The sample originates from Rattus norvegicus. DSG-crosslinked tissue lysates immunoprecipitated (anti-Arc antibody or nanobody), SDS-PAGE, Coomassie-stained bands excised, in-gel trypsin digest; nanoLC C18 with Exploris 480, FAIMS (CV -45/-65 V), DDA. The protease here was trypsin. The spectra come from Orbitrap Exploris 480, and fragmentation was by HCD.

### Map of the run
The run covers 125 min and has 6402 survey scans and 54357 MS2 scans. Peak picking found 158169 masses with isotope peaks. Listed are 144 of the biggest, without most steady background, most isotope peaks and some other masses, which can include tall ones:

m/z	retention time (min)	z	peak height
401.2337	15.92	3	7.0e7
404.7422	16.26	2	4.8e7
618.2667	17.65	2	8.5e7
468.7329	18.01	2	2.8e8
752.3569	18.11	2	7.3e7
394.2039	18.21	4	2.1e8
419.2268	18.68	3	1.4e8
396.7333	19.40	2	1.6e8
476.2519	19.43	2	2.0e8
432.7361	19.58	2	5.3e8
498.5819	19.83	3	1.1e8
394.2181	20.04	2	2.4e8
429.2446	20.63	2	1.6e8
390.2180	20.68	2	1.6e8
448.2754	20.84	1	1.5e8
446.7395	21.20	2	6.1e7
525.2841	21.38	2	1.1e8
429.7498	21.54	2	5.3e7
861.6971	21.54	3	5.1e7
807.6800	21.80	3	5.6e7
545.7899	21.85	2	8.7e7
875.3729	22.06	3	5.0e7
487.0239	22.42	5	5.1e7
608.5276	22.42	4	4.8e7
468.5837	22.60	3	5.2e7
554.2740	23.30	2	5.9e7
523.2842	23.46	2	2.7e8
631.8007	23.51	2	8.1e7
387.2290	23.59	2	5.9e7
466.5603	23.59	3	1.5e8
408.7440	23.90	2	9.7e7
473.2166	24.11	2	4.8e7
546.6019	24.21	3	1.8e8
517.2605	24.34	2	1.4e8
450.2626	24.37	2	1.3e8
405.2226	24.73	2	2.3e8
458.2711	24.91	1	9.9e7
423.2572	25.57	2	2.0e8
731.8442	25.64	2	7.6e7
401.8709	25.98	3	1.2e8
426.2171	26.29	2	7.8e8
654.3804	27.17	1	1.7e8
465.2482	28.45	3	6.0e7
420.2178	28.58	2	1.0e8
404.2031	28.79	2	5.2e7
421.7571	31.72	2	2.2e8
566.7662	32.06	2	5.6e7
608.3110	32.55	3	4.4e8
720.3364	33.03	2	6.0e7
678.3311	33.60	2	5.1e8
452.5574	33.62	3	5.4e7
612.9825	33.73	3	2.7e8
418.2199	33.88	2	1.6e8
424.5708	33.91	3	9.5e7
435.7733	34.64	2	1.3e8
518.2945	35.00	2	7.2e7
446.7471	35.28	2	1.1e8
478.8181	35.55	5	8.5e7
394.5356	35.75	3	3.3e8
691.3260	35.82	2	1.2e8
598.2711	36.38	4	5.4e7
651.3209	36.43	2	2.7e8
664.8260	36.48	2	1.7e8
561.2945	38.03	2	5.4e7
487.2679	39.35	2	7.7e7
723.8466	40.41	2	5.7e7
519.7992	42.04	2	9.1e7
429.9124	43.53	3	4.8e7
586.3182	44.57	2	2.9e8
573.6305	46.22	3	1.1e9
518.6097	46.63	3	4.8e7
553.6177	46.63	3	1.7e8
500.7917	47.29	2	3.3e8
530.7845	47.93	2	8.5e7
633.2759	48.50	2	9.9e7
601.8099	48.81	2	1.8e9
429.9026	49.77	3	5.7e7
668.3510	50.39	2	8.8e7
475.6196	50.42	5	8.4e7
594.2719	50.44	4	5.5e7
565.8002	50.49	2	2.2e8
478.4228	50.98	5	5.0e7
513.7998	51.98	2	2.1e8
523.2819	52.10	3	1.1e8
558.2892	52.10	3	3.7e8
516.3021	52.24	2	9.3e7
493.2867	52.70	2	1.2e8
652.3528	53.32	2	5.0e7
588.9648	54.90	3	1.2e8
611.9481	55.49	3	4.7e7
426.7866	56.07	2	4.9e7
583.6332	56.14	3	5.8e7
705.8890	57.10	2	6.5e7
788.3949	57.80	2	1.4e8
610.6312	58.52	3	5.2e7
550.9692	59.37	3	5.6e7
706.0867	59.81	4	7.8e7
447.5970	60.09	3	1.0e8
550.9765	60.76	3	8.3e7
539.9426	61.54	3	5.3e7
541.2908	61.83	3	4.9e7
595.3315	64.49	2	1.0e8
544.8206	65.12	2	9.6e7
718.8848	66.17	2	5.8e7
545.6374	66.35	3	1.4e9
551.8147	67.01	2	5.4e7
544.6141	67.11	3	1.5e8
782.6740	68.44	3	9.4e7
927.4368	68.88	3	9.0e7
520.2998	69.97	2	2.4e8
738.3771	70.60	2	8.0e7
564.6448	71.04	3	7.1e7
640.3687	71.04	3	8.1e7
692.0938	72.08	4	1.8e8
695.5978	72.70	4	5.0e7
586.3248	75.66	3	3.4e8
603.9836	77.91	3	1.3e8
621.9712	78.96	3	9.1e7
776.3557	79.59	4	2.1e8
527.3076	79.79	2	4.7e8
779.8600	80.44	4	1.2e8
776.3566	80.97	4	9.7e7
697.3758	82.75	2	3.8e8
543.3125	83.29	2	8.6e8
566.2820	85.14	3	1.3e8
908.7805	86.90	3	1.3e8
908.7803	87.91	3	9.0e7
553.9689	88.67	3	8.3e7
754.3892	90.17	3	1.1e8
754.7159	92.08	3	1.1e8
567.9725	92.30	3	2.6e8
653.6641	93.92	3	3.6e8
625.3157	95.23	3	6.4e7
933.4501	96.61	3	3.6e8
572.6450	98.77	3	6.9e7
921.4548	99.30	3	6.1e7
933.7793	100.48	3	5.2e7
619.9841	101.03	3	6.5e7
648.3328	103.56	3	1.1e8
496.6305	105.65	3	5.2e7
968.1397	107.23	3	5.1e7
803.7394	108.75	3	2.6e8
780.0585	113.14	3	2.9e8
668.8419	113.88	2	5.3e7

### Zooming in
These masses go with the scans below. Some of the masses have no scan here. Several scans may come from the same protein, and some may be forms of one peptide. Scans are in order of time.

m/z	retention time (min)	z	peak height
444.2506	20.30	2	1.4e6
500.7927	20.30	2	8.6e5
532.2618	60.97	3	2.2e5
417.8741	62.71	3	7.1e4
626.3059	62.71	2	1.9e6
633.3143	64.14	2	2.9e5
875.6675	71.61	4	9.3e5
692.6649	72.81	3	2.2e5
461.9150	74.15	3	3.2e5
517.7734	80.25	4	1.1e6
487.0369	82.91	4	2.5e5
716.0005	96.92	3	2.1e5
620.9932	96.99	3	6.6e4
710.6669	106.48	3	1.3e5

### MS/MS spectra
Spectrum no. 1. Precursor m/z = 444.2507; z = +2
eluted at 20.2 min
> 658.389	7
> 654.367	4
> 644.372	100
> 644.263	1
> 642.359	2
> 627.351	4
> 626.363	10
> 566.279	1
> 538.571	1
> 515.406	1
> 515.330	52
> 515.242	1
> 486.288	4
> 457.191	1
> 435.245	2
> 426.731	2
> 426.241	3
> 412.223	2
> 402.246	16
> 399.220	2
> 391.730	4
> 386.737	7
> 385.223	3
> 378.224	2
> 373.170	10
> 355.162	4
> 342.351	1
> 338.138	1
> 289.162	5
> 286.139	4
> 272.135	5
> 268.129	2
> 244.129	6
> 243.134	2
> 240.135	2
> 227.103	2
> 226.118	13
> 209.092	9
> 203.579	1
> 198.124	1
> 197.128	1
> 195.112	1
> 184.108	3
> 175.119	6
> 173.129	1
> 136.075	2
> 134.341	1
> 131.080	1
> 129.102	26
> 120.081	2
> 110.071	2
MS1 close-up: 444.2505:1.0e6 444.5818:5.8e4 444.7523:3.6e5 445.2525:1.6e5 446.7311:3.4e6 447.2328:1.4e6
Peptide candidates: {"DKELINR": "confident, 99%"}
From: Tryptophan--tRNA ligase, cytoplasmic (Wars1, Q6P7B0)
Identified fragments:
> 658.389	7 "none"
> 654.367	4 "none"
> 644.372	100 "y5"
> 644.263	1 "none"
> 642.359	2 "none"
> 627.351	4 "y5-NH3"
> 626.363	10 "y5-H2O"
> 566.279	1 "none"
> 538.571	1 "none"
> 515.406	1 "none"
> 515.330	52 "y4"
> 515.242	1 "none"
> 486.288	4 "none"
> 457.191	1 "none"
> 435.245	2 "precursor-H2O++"
> 426.731	2 "none"
> 426.241	3 "none"
> 412.223	2 "none"
> 402.246	16 "y3"
> 399.220	2 "none"
> 391.730	4 "none"
> 386.737	7 "y6++"
> 385.223	3 "y3-NH3"
> 378.224	2 "y6-NH3++"
> 373.170	10 "b3"
> 355.162	4 "b3-H2O"
> 342.351	1 "none"
> 338.138	1 "none"
> 289.162	5 "y2"
> 286.139	4 "none"
> 272.135	5 "y2-NH3"
> 268.129	2 "none"
> 244.129	6 "b2"
> 243.134	2 "int. EL"
> 240.135	2 "none"
> 227.103	2 "b2-NH3"
> 226.118	13 "b2-H2O"
> 209.092	9 "none"
> 203.579	1 "none"
> 198.124	1 "none"
> 197.128	1 "none"
> 195.112	1 "none"
> 184.108	3 "none"
> 175.119	6 "y1"
> 173.129	1 "none"
> 136.075	2 "none"
> 134.341	1 "none"
> 131.080	1 "none"
> 129.102	26 "none"
> 120.081	2 "none"
> 110.071	2 "none"

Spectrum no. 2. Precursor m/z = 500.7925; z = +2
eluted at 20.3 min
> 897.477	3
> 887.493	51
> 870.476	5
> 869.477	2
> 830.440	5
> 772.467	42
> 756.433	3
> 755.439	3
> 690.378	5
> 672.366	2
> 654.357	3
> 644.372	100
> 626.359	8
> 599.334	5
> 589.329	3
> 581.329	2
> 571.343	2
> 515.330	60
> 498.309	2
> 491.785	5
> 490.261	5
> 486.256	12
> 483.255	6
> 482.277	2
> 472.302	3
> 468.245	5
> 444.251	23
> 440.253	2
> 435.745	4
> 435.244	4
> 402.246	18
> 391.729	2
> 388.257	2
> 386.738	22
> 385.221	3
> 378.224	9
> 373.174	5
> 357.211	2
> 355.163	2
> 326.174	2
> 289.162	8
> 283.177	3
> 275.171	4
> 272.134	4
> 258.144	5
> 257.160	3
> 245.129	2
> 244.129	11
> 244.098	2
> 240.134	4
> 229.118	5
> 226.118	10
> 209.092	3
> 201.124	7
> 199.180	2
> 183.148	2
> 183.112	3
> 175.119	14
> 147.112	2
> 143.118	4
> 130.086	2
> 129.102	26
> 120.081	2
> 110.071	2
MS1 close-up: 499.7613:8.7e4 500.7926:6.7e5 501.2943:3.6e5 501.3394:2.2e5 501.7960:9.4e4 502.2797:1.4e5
Relative to scan 1, this peptide measures about 113.08 Da heavier. The two peak together, so the shorter may have broken off the longer in the ion source. Shared peaks include scan 1's y1, y2, y3, y4, y5 and y6++. Shifted by that mass: scan 1's b2 to 357.211 (b3 here), b3 to 486.256 (b4 here).
Peptide candidates: {"IDKELINR": "confident, 99%"}
From: Tryptophan--tRNA ligase, cytoplasmic (Wars1, Q6P7B0)
Identified fragments:
> 897.477	3 "none"
> 887.493	51 "y7"
> 870.476	5 "none"
> 869.477	2 "y7-H2O"
> 830.440	5 "none"
> 772.467	42 "y6"
> 756.433	3 "none"
> 755.439	3 "y6-NH3"
> 690.378	5 "none"
> 672.366	2 "none"
> 654.357	3 "none"
> 644.372	100 "y5"
> 626.359	8 "y5-H2O"
> 599.334	5 "b5"
> 589.329	3 "none"
> 581.329	2 "b5-H2O"
> 571.343	2 "a5"
> 515.330	60 "y4"
> 498.309	2 "none"
> 491.785	5 "precursor-H2O++"
> 490.261	5 "none"
> 486.256	12 "b4"
> 483.255	6 "none"
> 482.277	2 "none"
> 472.302	3 "none"
> 468.245	5 "b4-H2O"
> 444.251	23 "y7++"
> 440.253	2 "none"
> 435.745	4 "y7-H2O++ iso1"
> 435.244	4 "y7-H2O++"
> 402.246	18 "y3"
> 391.729	2 "none"
> 388.257	2 "none"
> 386.738	22 "y6++"
> 385.221	3 "y3-NH3"
> 378.224	9 "y6-NH3++"
> 373.174	5 "int. DKE"
> 357.211	2 "b3"
> 355.163	2 "int. DKE-H2O"
> 326.174	2 "none"
> 289.162	8 "y2"
> 283.177	3 "none"
> 275.171	4 "none"
> 272.134	4 "y2-NH3"
> 258.144	5 "int. KE"
> 257.160	3 "none"
> 245.129	2 "none"
> 244.129	11 "int. DK"
> 244.098	2 "none"
> 240.134	4 "int. KE-H2O"
> 229.118	5 "b2"
> 226.118	10 "none"
> 209.092	3 "none"
> 201.124	7 "a2"
> 199.180	2 "none"
> 183.148	2 "none"
> 183.112	3 "none"
> 175.119	14 "y1"
> 147.112	2 "none"
> 143.118	4 "none"
> 130.086	2 "none"
> 129.102	26 "none"
> 120.081	2 "none"
> 110.071	2 "none"

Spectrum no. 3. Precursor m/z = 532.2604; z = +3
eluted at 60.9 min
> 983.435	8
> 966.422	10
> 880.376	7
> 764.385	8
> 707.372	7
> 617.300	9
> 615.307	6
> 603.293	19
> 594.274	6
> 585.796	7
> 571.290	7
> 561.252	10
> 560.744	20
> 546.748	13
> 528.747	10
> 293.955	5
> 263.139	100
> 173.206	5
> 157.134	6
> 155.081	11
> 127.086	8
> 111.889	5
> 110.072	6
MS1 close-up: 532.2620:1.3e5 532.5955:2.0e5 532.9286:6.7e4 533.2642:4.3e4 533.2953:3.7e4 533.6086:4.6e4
Peptide candidates: {"GPSSEAM(+15.99)HLGHLVPF": "leaning, 75%", "something unlisted": "doubtful, 25%"}
From: Tryptophan--tRNA ligase, cytoplasmic (Wars1, Q6P7B0), if the peptide is right
Identified fragments:
> 983.435	8 "b10"
> 966.422	10 "none"
> 880.376	7 "none"
> 764.385	8 "none"
> 707.372	7 "none"
> 617.300	9 "b12++"
> 615.307	6 "none"
> 603.293	19 "none"
> 594.274	6 "none"
> 585.796	7 "none"
> 571.290	7 "none"
> 561.252	10 "none"
> 560.744	20 "b11++"
> 546.748	13 "none"
> 528.747	10 "none"
> 293.955	5 "none"
> 263.139	100 "y2"
> 173.206	5 "none"
> 157.134	6 "none"
> 155.081	11 "b2"
> 127.086	8 "a2"
> 111.889	5 "none"
> 110.072	6 "immonium H"

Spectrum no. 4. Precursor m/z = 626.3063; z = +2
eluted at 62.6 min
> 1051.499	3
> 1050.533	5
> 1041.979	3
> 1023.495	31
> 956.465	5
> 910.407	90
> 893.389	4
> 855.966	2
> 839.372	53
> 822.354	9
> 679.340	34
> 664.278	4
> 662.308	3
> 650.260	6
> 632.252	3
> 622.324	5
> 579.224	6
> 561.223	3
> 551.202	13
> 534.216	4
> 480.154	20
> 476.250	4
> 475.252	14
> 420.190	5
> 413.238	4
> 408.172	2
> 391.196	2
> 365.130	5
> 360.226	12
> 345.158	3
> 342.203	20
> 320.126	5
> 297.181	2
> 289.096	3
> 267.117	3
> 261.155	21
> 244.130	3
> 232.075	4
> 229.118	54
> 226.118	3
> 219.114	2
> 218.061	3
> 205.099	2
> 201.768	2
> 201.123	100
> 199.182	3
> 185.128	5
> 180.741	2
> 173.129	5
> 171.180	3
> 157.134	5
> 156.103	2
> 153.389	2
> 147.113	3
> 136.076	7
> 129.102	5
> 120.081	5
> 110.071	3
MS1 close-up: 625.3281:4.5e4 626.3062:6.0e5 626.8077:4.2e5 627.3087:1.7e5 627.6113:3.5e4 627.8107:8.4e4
Peptide candidates: {"DIIAC(+57.02)GFDVNK": "confident, 99%"}
From: Tryptophan--tRNA ligase, cytoplasmic (Wars1, Q6P7B0)
Identified fragments:
> 1051.499	3 "none"
> 1050.533	5 "none"
> 1041.979	3 "none"
> 1023.495	31 "y9"
> 956.465	5 "none"
> 910.407	90 "y8"
> 893.389	4 "y8-NH3"
> 855.966	2 "none"
> 839.372	53 "y7"
> 822.354	9 "y7-NH3"
> 679.340	34 "y6"
> 664.278	4 "none"
> 662.308	3 "y6-NH3"
> 650.260	6 "none"
> 632.252	3 "none"
> 622.324	5 "y5"
> 579.224	6 "none"
> 561.223	3 "none"
> 551.202	13 "none"
> 534.216	4 "none"
> 480.154	20 "int. C(+57.02)GFD"
> 476.250	4 "none"
> 475.252	14 "y4"
> 420.190	5 "y7++"
> 413.238	4 "b4"
> 408.172	2 "none"
> 391.196	2 "none"
> 365.130	5 "int. C(+57.02)GF"
> 360.226	12 "y3"
> 345.158	3 "int. IAC(+57.02)"
> 342.203	20 "b3"
> 320.126	5 "int. GFD"
> 297.181	2 "none"
> 289.096	3 "int. AC(+57.02)G"
> 267.117	3 "none"
> 261.155	21 "y2"
> 244.130	3 "y2-NH3"
> 232.075	4 "int. AC(+57.02)"
> 229.118	54 "b2"
> 226.118	3 "none"
> 219.114	2 "none"
> 218.061	3 "int. C(+57.02)G"
> 205.099	2 "int. GF"
> 201.768	2 "none"
> 201.123	100 "a2"
> 199.182	3 "none"
> 185.128	5 "int. IA"
> 180.741	2 "none"
> 173.129	5 "none"
> 171.180	3 "none"
> 157.134	5 "int. IA-CO"
> 156.103	2 "none"
> 153.389	2 "none"
> 147.113	3 "y1"
> 136.076	7 "none"
> 129.102	5 "y1-H2O"
> 120.081	5 "immonium F"
> 110.071	3 "none"

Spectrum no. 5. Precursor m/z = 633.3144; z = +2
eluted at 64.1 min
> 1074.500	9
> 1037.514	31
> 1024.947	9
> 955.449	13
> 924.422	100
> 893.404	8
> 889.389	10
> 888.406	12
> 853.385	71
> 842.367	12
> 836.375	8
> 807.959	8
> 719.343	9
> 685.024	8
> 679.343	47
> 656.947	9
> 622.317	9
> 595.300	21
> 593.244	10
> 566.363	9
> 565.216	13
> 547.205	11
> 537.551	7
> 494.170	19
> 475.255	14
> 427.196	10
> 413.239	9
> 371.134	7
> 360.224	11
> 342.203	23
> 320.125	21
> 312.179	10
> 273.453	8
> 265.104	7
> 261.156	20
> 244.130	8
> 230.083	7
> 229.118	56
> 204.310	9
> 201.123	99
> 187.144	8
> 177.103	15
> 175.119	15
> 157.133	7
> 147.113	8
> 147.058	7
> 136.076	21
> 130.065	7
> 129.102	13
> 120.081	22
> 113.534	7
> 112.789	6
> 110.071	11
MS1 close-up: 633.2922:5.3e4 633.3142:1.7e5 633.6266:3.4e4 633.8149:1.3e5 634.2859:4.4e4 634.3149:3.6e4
Against scan 4, this peptide measures about 14.02 Da heavier. The peaks in common include that scan's b3, b4, y1, y2, y3, y4, y5 and y6. Shifted by that mass, divided by the ion's charge: that scan's y7 to 853.385, y7++ to 427.196, y8 to 924.422, y9 to 1037.514.
Peptide candidates: {"DIIAC(+71.04)GFDVNK": "fairly confident, 90%"}
From: Tryptophan--tRNA ligase, cytoplasmic (Wars1, Q6P7B0)
Identified fragments:
> 1074.500	9 "none"
> 1037.514	31 "y9"
> 1024.947	9 "none"
> 955.449	13 "none"
> 924.422	100 "y8"
> 893.404	8 "none"
> 889.389	10 "none"
> 888.406	12 "none"
> 853.385	71 "y7"
> 842.367	12 "none"
> 836.375	8 "none"
> 807.959	8 "none"
> 719.343	9 "none"
> 685.024	8 "none"
> 679.343	47 "y6"
> 656.947	9 "none"
> 622.317	9 "y5"
> 595.300	21 "none"
> 593.244	10 "none"
> 566.363	9 "none"
> 565.216	13 "none"
> 547.205	11 "none"
> 537.551	7 "none"
> 494.170	19 "int. C(+71.04)GFD"
> 475.255	14 "y4"
> 427.196	10 "y7++"
> 413.239	9 "b4"
> 371.134	7 "none"
> 360.224	11 "y3"
> 342.203	23 "b3"
> 320.125	21 "int. GFD"
> 312.179	10 "none"
> 273.453	8 "none"
> 265.104	7 "none"
> 261.156	20 "y2"
> 244.130	8 "y2-NH3"
> 230.083	7 "none"
> 229.118	56 "b2"
> 204.310	9 "none"
> 201.123	99 "a2"
> 187.144	8 "none"
> 177.103	15 "none"
> 175.119	15 "none"
> 157.133	7 "none"
> 147.113	8 "y1"
> 147.058	7 "none"
> 136.076	21 "none"
> 130.065	7 "none"
> 129.102	13 "y1-H2O"
> 120.081	22 "immonium F"
> 113.534	7 "none"
> 112.789	6 "none"
> 110.071	11 "none"

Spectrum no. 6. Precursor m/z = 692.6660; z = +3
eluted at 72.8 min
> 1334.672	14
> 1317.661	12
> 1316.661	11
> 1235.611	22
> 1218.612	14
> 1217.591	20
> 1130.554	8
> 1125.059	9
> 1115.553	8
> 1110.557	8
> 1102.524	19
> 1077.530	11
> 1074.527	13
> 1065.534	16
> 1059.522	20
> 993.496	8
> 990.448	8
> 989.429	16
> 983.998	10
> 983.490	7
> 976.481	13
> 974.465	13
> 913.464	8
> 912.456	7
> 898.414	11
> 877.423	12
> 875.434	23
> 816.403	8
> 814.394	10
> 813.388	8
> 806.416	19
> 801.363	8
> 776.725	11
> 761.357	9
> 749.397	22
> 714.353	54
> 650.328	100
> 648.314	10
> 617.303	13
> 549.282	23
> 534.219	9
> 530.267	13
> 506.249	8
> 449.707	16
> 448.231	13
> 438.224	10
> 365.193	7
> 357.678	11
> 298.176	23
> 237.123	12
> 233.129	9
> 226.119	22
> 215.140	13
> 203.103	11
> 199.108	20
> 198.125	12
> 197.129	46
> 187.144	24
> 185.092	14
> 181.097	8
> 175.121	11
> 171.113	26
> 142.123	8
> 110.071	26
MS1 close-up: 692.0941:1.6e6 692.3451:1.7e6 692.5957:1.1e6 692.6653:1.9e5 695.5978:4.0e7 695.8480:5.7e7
Peptide candidates: {"FGFLHEEELPYPNAAADR": "fairly confident, 90%"}
From: USP6 N-terminal-like protein (Usp6nl, A0A8I6AXD4)
Identified fragments:
> 1334.672	14 "none"
> 1317.661	12 "none"
> 1316.661	11 "none"
> 1235.611	22 "none"
> 1218.612	14 "none"
> 1217.591	20 "none"
> 1130.554	8 "none"
> 1125.059	9 "none"
> 1115.553	8 "none"
> 1110.557	8 "none"
> 1102.524	19 "b9"
> 1077.530	11 "none"
> 1074.527	13 "a9"
> 1065.534	16 "none"
> 1059.522	20 "none"
> 993.496	8 "none"
> 990.448	8 "none"
> 989.429	16 "b8"
> 983.998	10 "none"
> 983.490	7 "none"
> 976.481	13 "none"
> 974.465	13 "y9"
> 913.464	8 "none"
> 912.456	7 "none"
> 898.414	11 "none"
> 877.423	12 "y8"
> 875.434	23 "none"
> 816.403	8 "none"
> 814.394	10 "none"
> 813.388	8 "none"
> 806.416	19 "none"
> 801.363	8 "none"
> 776.725	11 "none"
> 761.357	9 "none"
> 749.397	22 "none"
> 714.353	54 "y7"
> 650.328	100 "none"
> 648.314	10 "none"
> 617.303	13 "y6"
> 549.282	23 "none"
> 534.219	9 "none"
> 530.267	13 "none"
> 506.249	8 "none"
> 449.707	16 "none"
> 448.231	13 "none"
> 438.224	10 "none"
> 365.193	7 "none"
> 357.678	11 "y7++"
> 298.176	23 "none"
> 237.123	12 "none"
> 233.129	9 "none"
> 226.119	22 "none"
> 215.140	13 "none"
> 203.103	11 "none"
> 199.108	20 "none"
> 198.125	12 "none"
> 197.129	46 "none"
> 187.144	24 "none"
> 185.092	14 "none"
> 181.097	8 "y3++"
> 175.121	11 "y1"
> 171.113	26 "none"
> 142.123	8 "none"
> 110.071	26 "immonium H"

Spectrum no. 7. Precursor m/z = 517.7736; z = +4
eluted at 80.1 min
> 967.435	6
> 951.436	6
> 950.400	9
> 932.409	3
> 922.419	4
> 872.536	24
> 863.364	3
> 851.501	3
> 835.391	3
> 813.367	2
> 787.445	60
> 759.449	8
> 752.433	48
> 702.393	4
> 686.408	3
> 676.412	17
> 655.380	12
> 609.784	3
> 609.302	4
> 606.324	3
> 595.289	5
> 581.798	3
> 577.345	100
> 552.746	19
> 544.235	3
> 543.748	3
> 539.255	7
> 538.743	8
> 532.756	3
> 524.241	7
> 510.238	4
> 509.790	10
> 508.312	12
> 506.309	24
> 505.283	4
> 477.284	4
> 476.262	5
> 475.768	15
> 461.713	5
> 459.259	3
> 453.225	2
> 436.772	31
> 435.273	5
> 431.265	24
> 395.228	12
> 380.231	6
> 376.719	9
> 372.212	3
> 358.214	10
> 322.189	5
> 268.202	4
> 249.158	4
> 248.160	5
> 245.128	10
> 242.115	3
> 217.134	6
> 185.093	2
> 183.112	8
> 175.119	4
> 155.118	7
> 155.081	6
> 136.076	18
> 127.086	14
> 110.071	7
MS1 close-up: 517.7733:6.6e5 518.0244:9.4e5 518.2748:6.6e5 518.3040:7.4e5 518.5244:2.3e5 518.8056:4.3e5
Peptide candidates: {"GPSSEAMHLGHLVPFIFTK": "confident, 99%"}
From: Tryptophan--tRNA ligase, cytoplasmic (Wars1, Q6P7B0)
Identified fragments:
> 967.435	6 "b10"
> 951.436	6 "none"
> 950.400	9 "none"
> 932.409	3 "none"
> 922.419	4 "none"
> 872.536	24 "none"
> 863.364	3 "none"
> 851.501	3 "y7"
> 835.391	3 "none"
> 813.367	2 "none"
> 787.445	60 "none"
> 759.449	8 "none"
> 752.433	48 "y6"
> 702.393	4 "none"
> 686.408	3 "none"
> 676.412	17 "none"
> 655.380	12 "y5"
> 609.784	3 "none"
> 609.302	4 "none"
> 606.324	3 "int. PFIFT"
> 595.289	5 "none"
> 581.798	3 "none"
> 577.345	100 "none"
> 552.746	19 "b11++"
> 544.235	3 "none"
> 543.748	3 "none"
> 539.255	7 "none"
> 538.743	8 "none"
> 532.756	3 "none"
> 524.241	7 "none"
> 510.238	4 "none"
> 509.790	10 "none"
> 508.312	12 "y4"
> 506.309	24 "none"
> 505.283	4 "int. PFIF"
> 477.284	4 "none"
> 476.262	5 "none"
> 475.768	15 "none"
> 461.713	5 "none"
> 459.259	3 "none"
> 453.225	2 "int. AMHL"
> 436.772	31 "none"
> 435.273	5 "none"
> 431.265	24 "none"
> 395.228	12 "y3"
> 380.231	6 "none"
> 376.719	9 "y6++"
> 372.212	3 "none"
> 358.214	10 "int. PFI"
> 322.189	5 "none"
> 268.202	4 "none"
> 249.158	4 "none"
> 248.160	5 "y2"
> 245.128	10 "none"
> 242.115	3 "b3"
> 217.134	6 "none"
> 185.093	2 "none"
> 183.112	8 "none"
> 175.119	4 "none"
> 155.118	7 "none"
> 155.081	6 "b2"
> 136.076	18 "none"
> 127.086	14 "a2"
> 110.071	7 "immonium H"

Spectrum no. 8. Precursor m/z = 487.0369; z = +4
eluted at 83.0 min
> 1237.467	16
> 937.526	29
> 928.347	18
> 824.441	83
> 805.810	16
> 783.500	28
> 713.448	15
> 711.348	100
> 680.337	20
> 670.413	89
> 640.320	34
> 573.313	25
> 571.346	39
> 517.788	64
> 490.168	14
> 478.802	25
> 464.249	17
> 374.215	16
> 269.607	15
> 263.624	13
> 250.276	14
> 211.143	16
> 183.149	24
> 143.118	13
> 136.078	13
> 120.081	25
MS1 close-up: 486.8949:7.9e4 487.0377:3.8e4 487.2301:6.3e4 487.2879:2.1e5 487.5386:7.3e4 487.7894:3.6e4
Peptide candidates: {"KTLIDVLQPLIAEHQAR": "confident, 99%"}
From: Tryptophan--tRNA ligase, cytoplasmic (Wars1, Q6P7B0)
Identified fragments:
> 1237.467	16 "none"
> 937.526	29 "y8"
> 928.347	18 "none"
> 824.441	83 "y7"
> 805.810	16 "none"
> 783.500	28 "b7"
> 713.448	15 "none"
> 711.348	100 "y6"
> 680.337	20 "none"
> 670.413	89 "b6"
> 640.320	34 "y5"
> 573.313	25 "y10-NH3++"
> 571.346	39 "b5"
> 517.788	64 "y9++"
> 490.168	14 "none"
> 478.802	25 "none"
> 464.249	17 "none"
> 374.215	16 "y3"
> 269.607	15 "none"
> 263.624	13 "none"
> 250.276	14 "none"
> 211.143	16 "int. PL"
> 183.149	24 "int. PL-CO"
> 143.118	13 "none"
> 136.078	13 "none"
> 120.081	25 "none"

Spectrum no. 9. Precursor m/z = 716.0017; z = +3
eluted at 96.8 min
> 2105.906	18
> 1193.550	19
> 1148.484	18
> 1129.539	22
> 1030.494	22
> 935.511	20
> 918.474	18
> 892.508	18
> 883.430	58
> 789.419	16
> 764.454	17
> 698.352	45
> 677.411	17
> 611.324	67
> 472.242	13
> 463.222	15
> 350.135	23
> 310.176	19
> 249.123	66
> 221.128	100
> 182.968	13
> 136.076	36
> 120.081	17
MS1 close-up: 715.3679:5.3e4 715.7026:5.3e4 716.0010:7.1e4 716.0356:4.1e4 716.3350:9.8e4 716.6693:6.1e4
Peptide candidates: {"TFIFSDLEYM(+15.99)GQSPGFYK": "fairly confident, 90%"}
From: Tryptophan--tRNA ligase, cytoplasmic (Wars1, Q6P7B0)
Identified fragments:
> 2105.906	18 "none"
> 1193.550	19 "none"
> 1148.484	18 "none"
> 1129.539	22 "y10-CH4SO"
> 1030.494	22 "none"
> 935.511	20 "none"
> 918.474	18 "none"
> 892.508	18 "none"
> 883.430	58 "y8"
> 789.419	16 "none"
> 764.454	17 "none"
> 698.352	45 "y6"
> 677.411	17 "none"
> 611.324	67 "y5"
> 472.242	13 "none"
> 463.222	15 "int. IFSD"
> 350.135	23 "int. FSD"
> 310.176	19 "y2"
> 249.123	66 "b2"
> 221.128	100 "a2"
> 182.968	13 "none"
> 136.076	36 "immonium Y"
> 120.081	17 "immonium F"

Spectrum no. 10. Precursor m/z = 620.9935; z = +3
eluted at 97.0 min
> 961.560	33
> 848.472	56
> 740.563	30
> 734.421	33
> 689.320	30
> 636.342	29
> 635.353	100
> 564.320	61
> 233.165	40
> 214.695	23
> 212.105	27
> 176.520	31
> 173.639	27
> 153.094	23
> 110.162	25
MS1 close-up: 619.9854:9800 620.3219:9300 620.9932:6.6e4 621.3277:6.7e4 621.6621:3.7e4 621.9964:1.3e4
Peptide candidates: {"LFQADNPNLNVAEFLR": "fairly confident, 90%"}
From: RCG56860, isoform CRA_a (Zcchc18, A6KNV0)
Identified fragments:
> 961.560	33 "y8"
> 848.472	56 "y7"
> 740.563	30 "none"
> 734.421	33 "y6"
> 689.320	30 "b6"
> 636.342	29 "none"
> 635.353	100 "y5"
> 564.320	61 "y4"
> 233.165	40 "a2"
> 214.695	23 "none"
> 212.105	27 "int. NP"
> 176.520	31 "none"
> 173.639	27 "none"
> 153.094	23 "none"
> 110.162	25 "none"

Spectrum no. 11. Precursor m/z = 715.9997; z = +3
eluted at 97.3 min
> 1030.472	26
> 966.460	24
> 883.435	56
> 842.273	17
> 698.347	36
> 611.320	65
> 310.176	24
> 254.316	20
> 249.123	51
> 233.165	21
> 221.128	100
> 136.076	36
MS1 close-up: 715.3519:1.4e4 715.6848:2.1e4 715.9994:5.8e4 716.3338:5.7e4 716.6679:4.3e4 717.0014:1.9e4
The same precursor as scan 9. Recurring here: scan 9's b2, y2, y5, y6 and y8.
Peptide candidates: {"TFIFSDLEYM(+15.99)GQSPGFYK": "fairly confident, 90%"}
From: Tryptophan--tRNA ligase, cytoplasmic (Wars1, Q6P7B0)
Identified fragments:
> 1030.472	26 "y9"
> 966.460	24 "none"
> 883.435	56 "y8"
> 842.273	17 "none"
> 698.347	36 "y6"
> 611.320	65 "y5"
> 310.176	24 "y2"
> 254.316	20 "none"
> 249.123	51 "b2"
> 233.165	21 "none"
> 221.128	100 "a2"
> 136.076	36 "immonium Y"

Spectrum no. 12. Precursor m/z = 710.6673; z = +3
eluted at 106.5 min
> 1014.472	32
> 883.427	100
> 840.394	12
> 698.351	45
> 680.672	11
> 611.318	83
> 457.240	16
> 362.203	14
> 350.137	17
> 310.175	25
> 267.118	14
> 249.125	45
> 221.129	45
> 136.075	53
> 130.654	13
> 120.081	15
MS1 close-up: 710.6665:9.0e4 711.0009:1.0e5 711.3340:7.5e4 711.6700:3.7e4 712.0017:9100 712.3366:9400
Against scan 11, the neutral mass is about 16.00 Da lighter. Recurring here: scan 11's b2, y2, y5, y6 and y8. Shifted by that mass: that scan's y9 to 1014.472.
Peptide candidates: {"TFIFSDLEYMGQSPGFYK": "fairly confident, 90%"}
From: Tryptophan--tRNA ligase, cytoplasmic (Wars1, Q6P7B0)
Identified fragments:
> 1014.472	32 "y9"
> 883.427	100 "y8"
> 840.394	12 "none"
> 698.351	45 "y6"
> 680.672	11 "none"
> 611.318	83 "y5"
> 457.240	16 "y3"
> 362.203	14 "b3"
> 350.137	17 "int. FSD"
> 310.175	25 "y2"
> 267.118	14 "none"
> 249.125	45 "b2"
> 221.129	45 "a2"
> 136.075	53 "immonium Y"
> 130.654	13 "none"
> 120.081	15 "immonium F"

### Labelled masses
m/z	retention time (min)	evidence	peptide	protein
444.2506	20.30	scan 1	DKELINR	Wars1
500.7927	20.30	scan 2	IDKELINR	Wars1
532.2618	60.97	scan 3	GPSSEAM(+15.99)HLGHLVPF (uncertain)	Wars1, if the peptide is right
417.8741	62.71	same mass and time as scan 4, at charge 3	DIIAC(+57.02)GFDVNK	Wars1
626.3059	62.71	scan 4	DIIAC(+57.02)GFDVNK	Wars1
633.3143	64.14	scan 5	DIIAC(+71.04)GFDVNK	Wars1
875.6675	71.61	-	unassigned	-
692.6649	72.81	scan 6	FGFLHEEELPYPNAAADR	Usp6nl
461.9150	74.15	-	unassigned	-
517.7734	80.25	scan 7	GPSSEAMHLGHLVPFIFTK	Wars1
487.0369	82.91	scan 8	KTLIDVLQPLIAEHQAR	Wars1
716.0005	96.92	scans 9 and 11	TFIFSDLEYM(+15.99)GQSPGFYK	Wars1
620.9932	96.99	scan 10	LFQADNPNLNVAEFLR	Zcchc18
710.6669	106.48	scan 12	TFIFSDLEYMGQSPGFYK	Wars1

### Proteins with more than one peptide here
- Scans 1, 2, 4, 5, 7, 8, 9, 11 and 12: 6 peptides of Tryptophan--tRNA ligase, cytoplasmic (Wars1, Q6P7B0). These scans cover residues 116-123, 167-185, 225-253 and 436-452 of its 481 residues. Scan 3 may belong here too.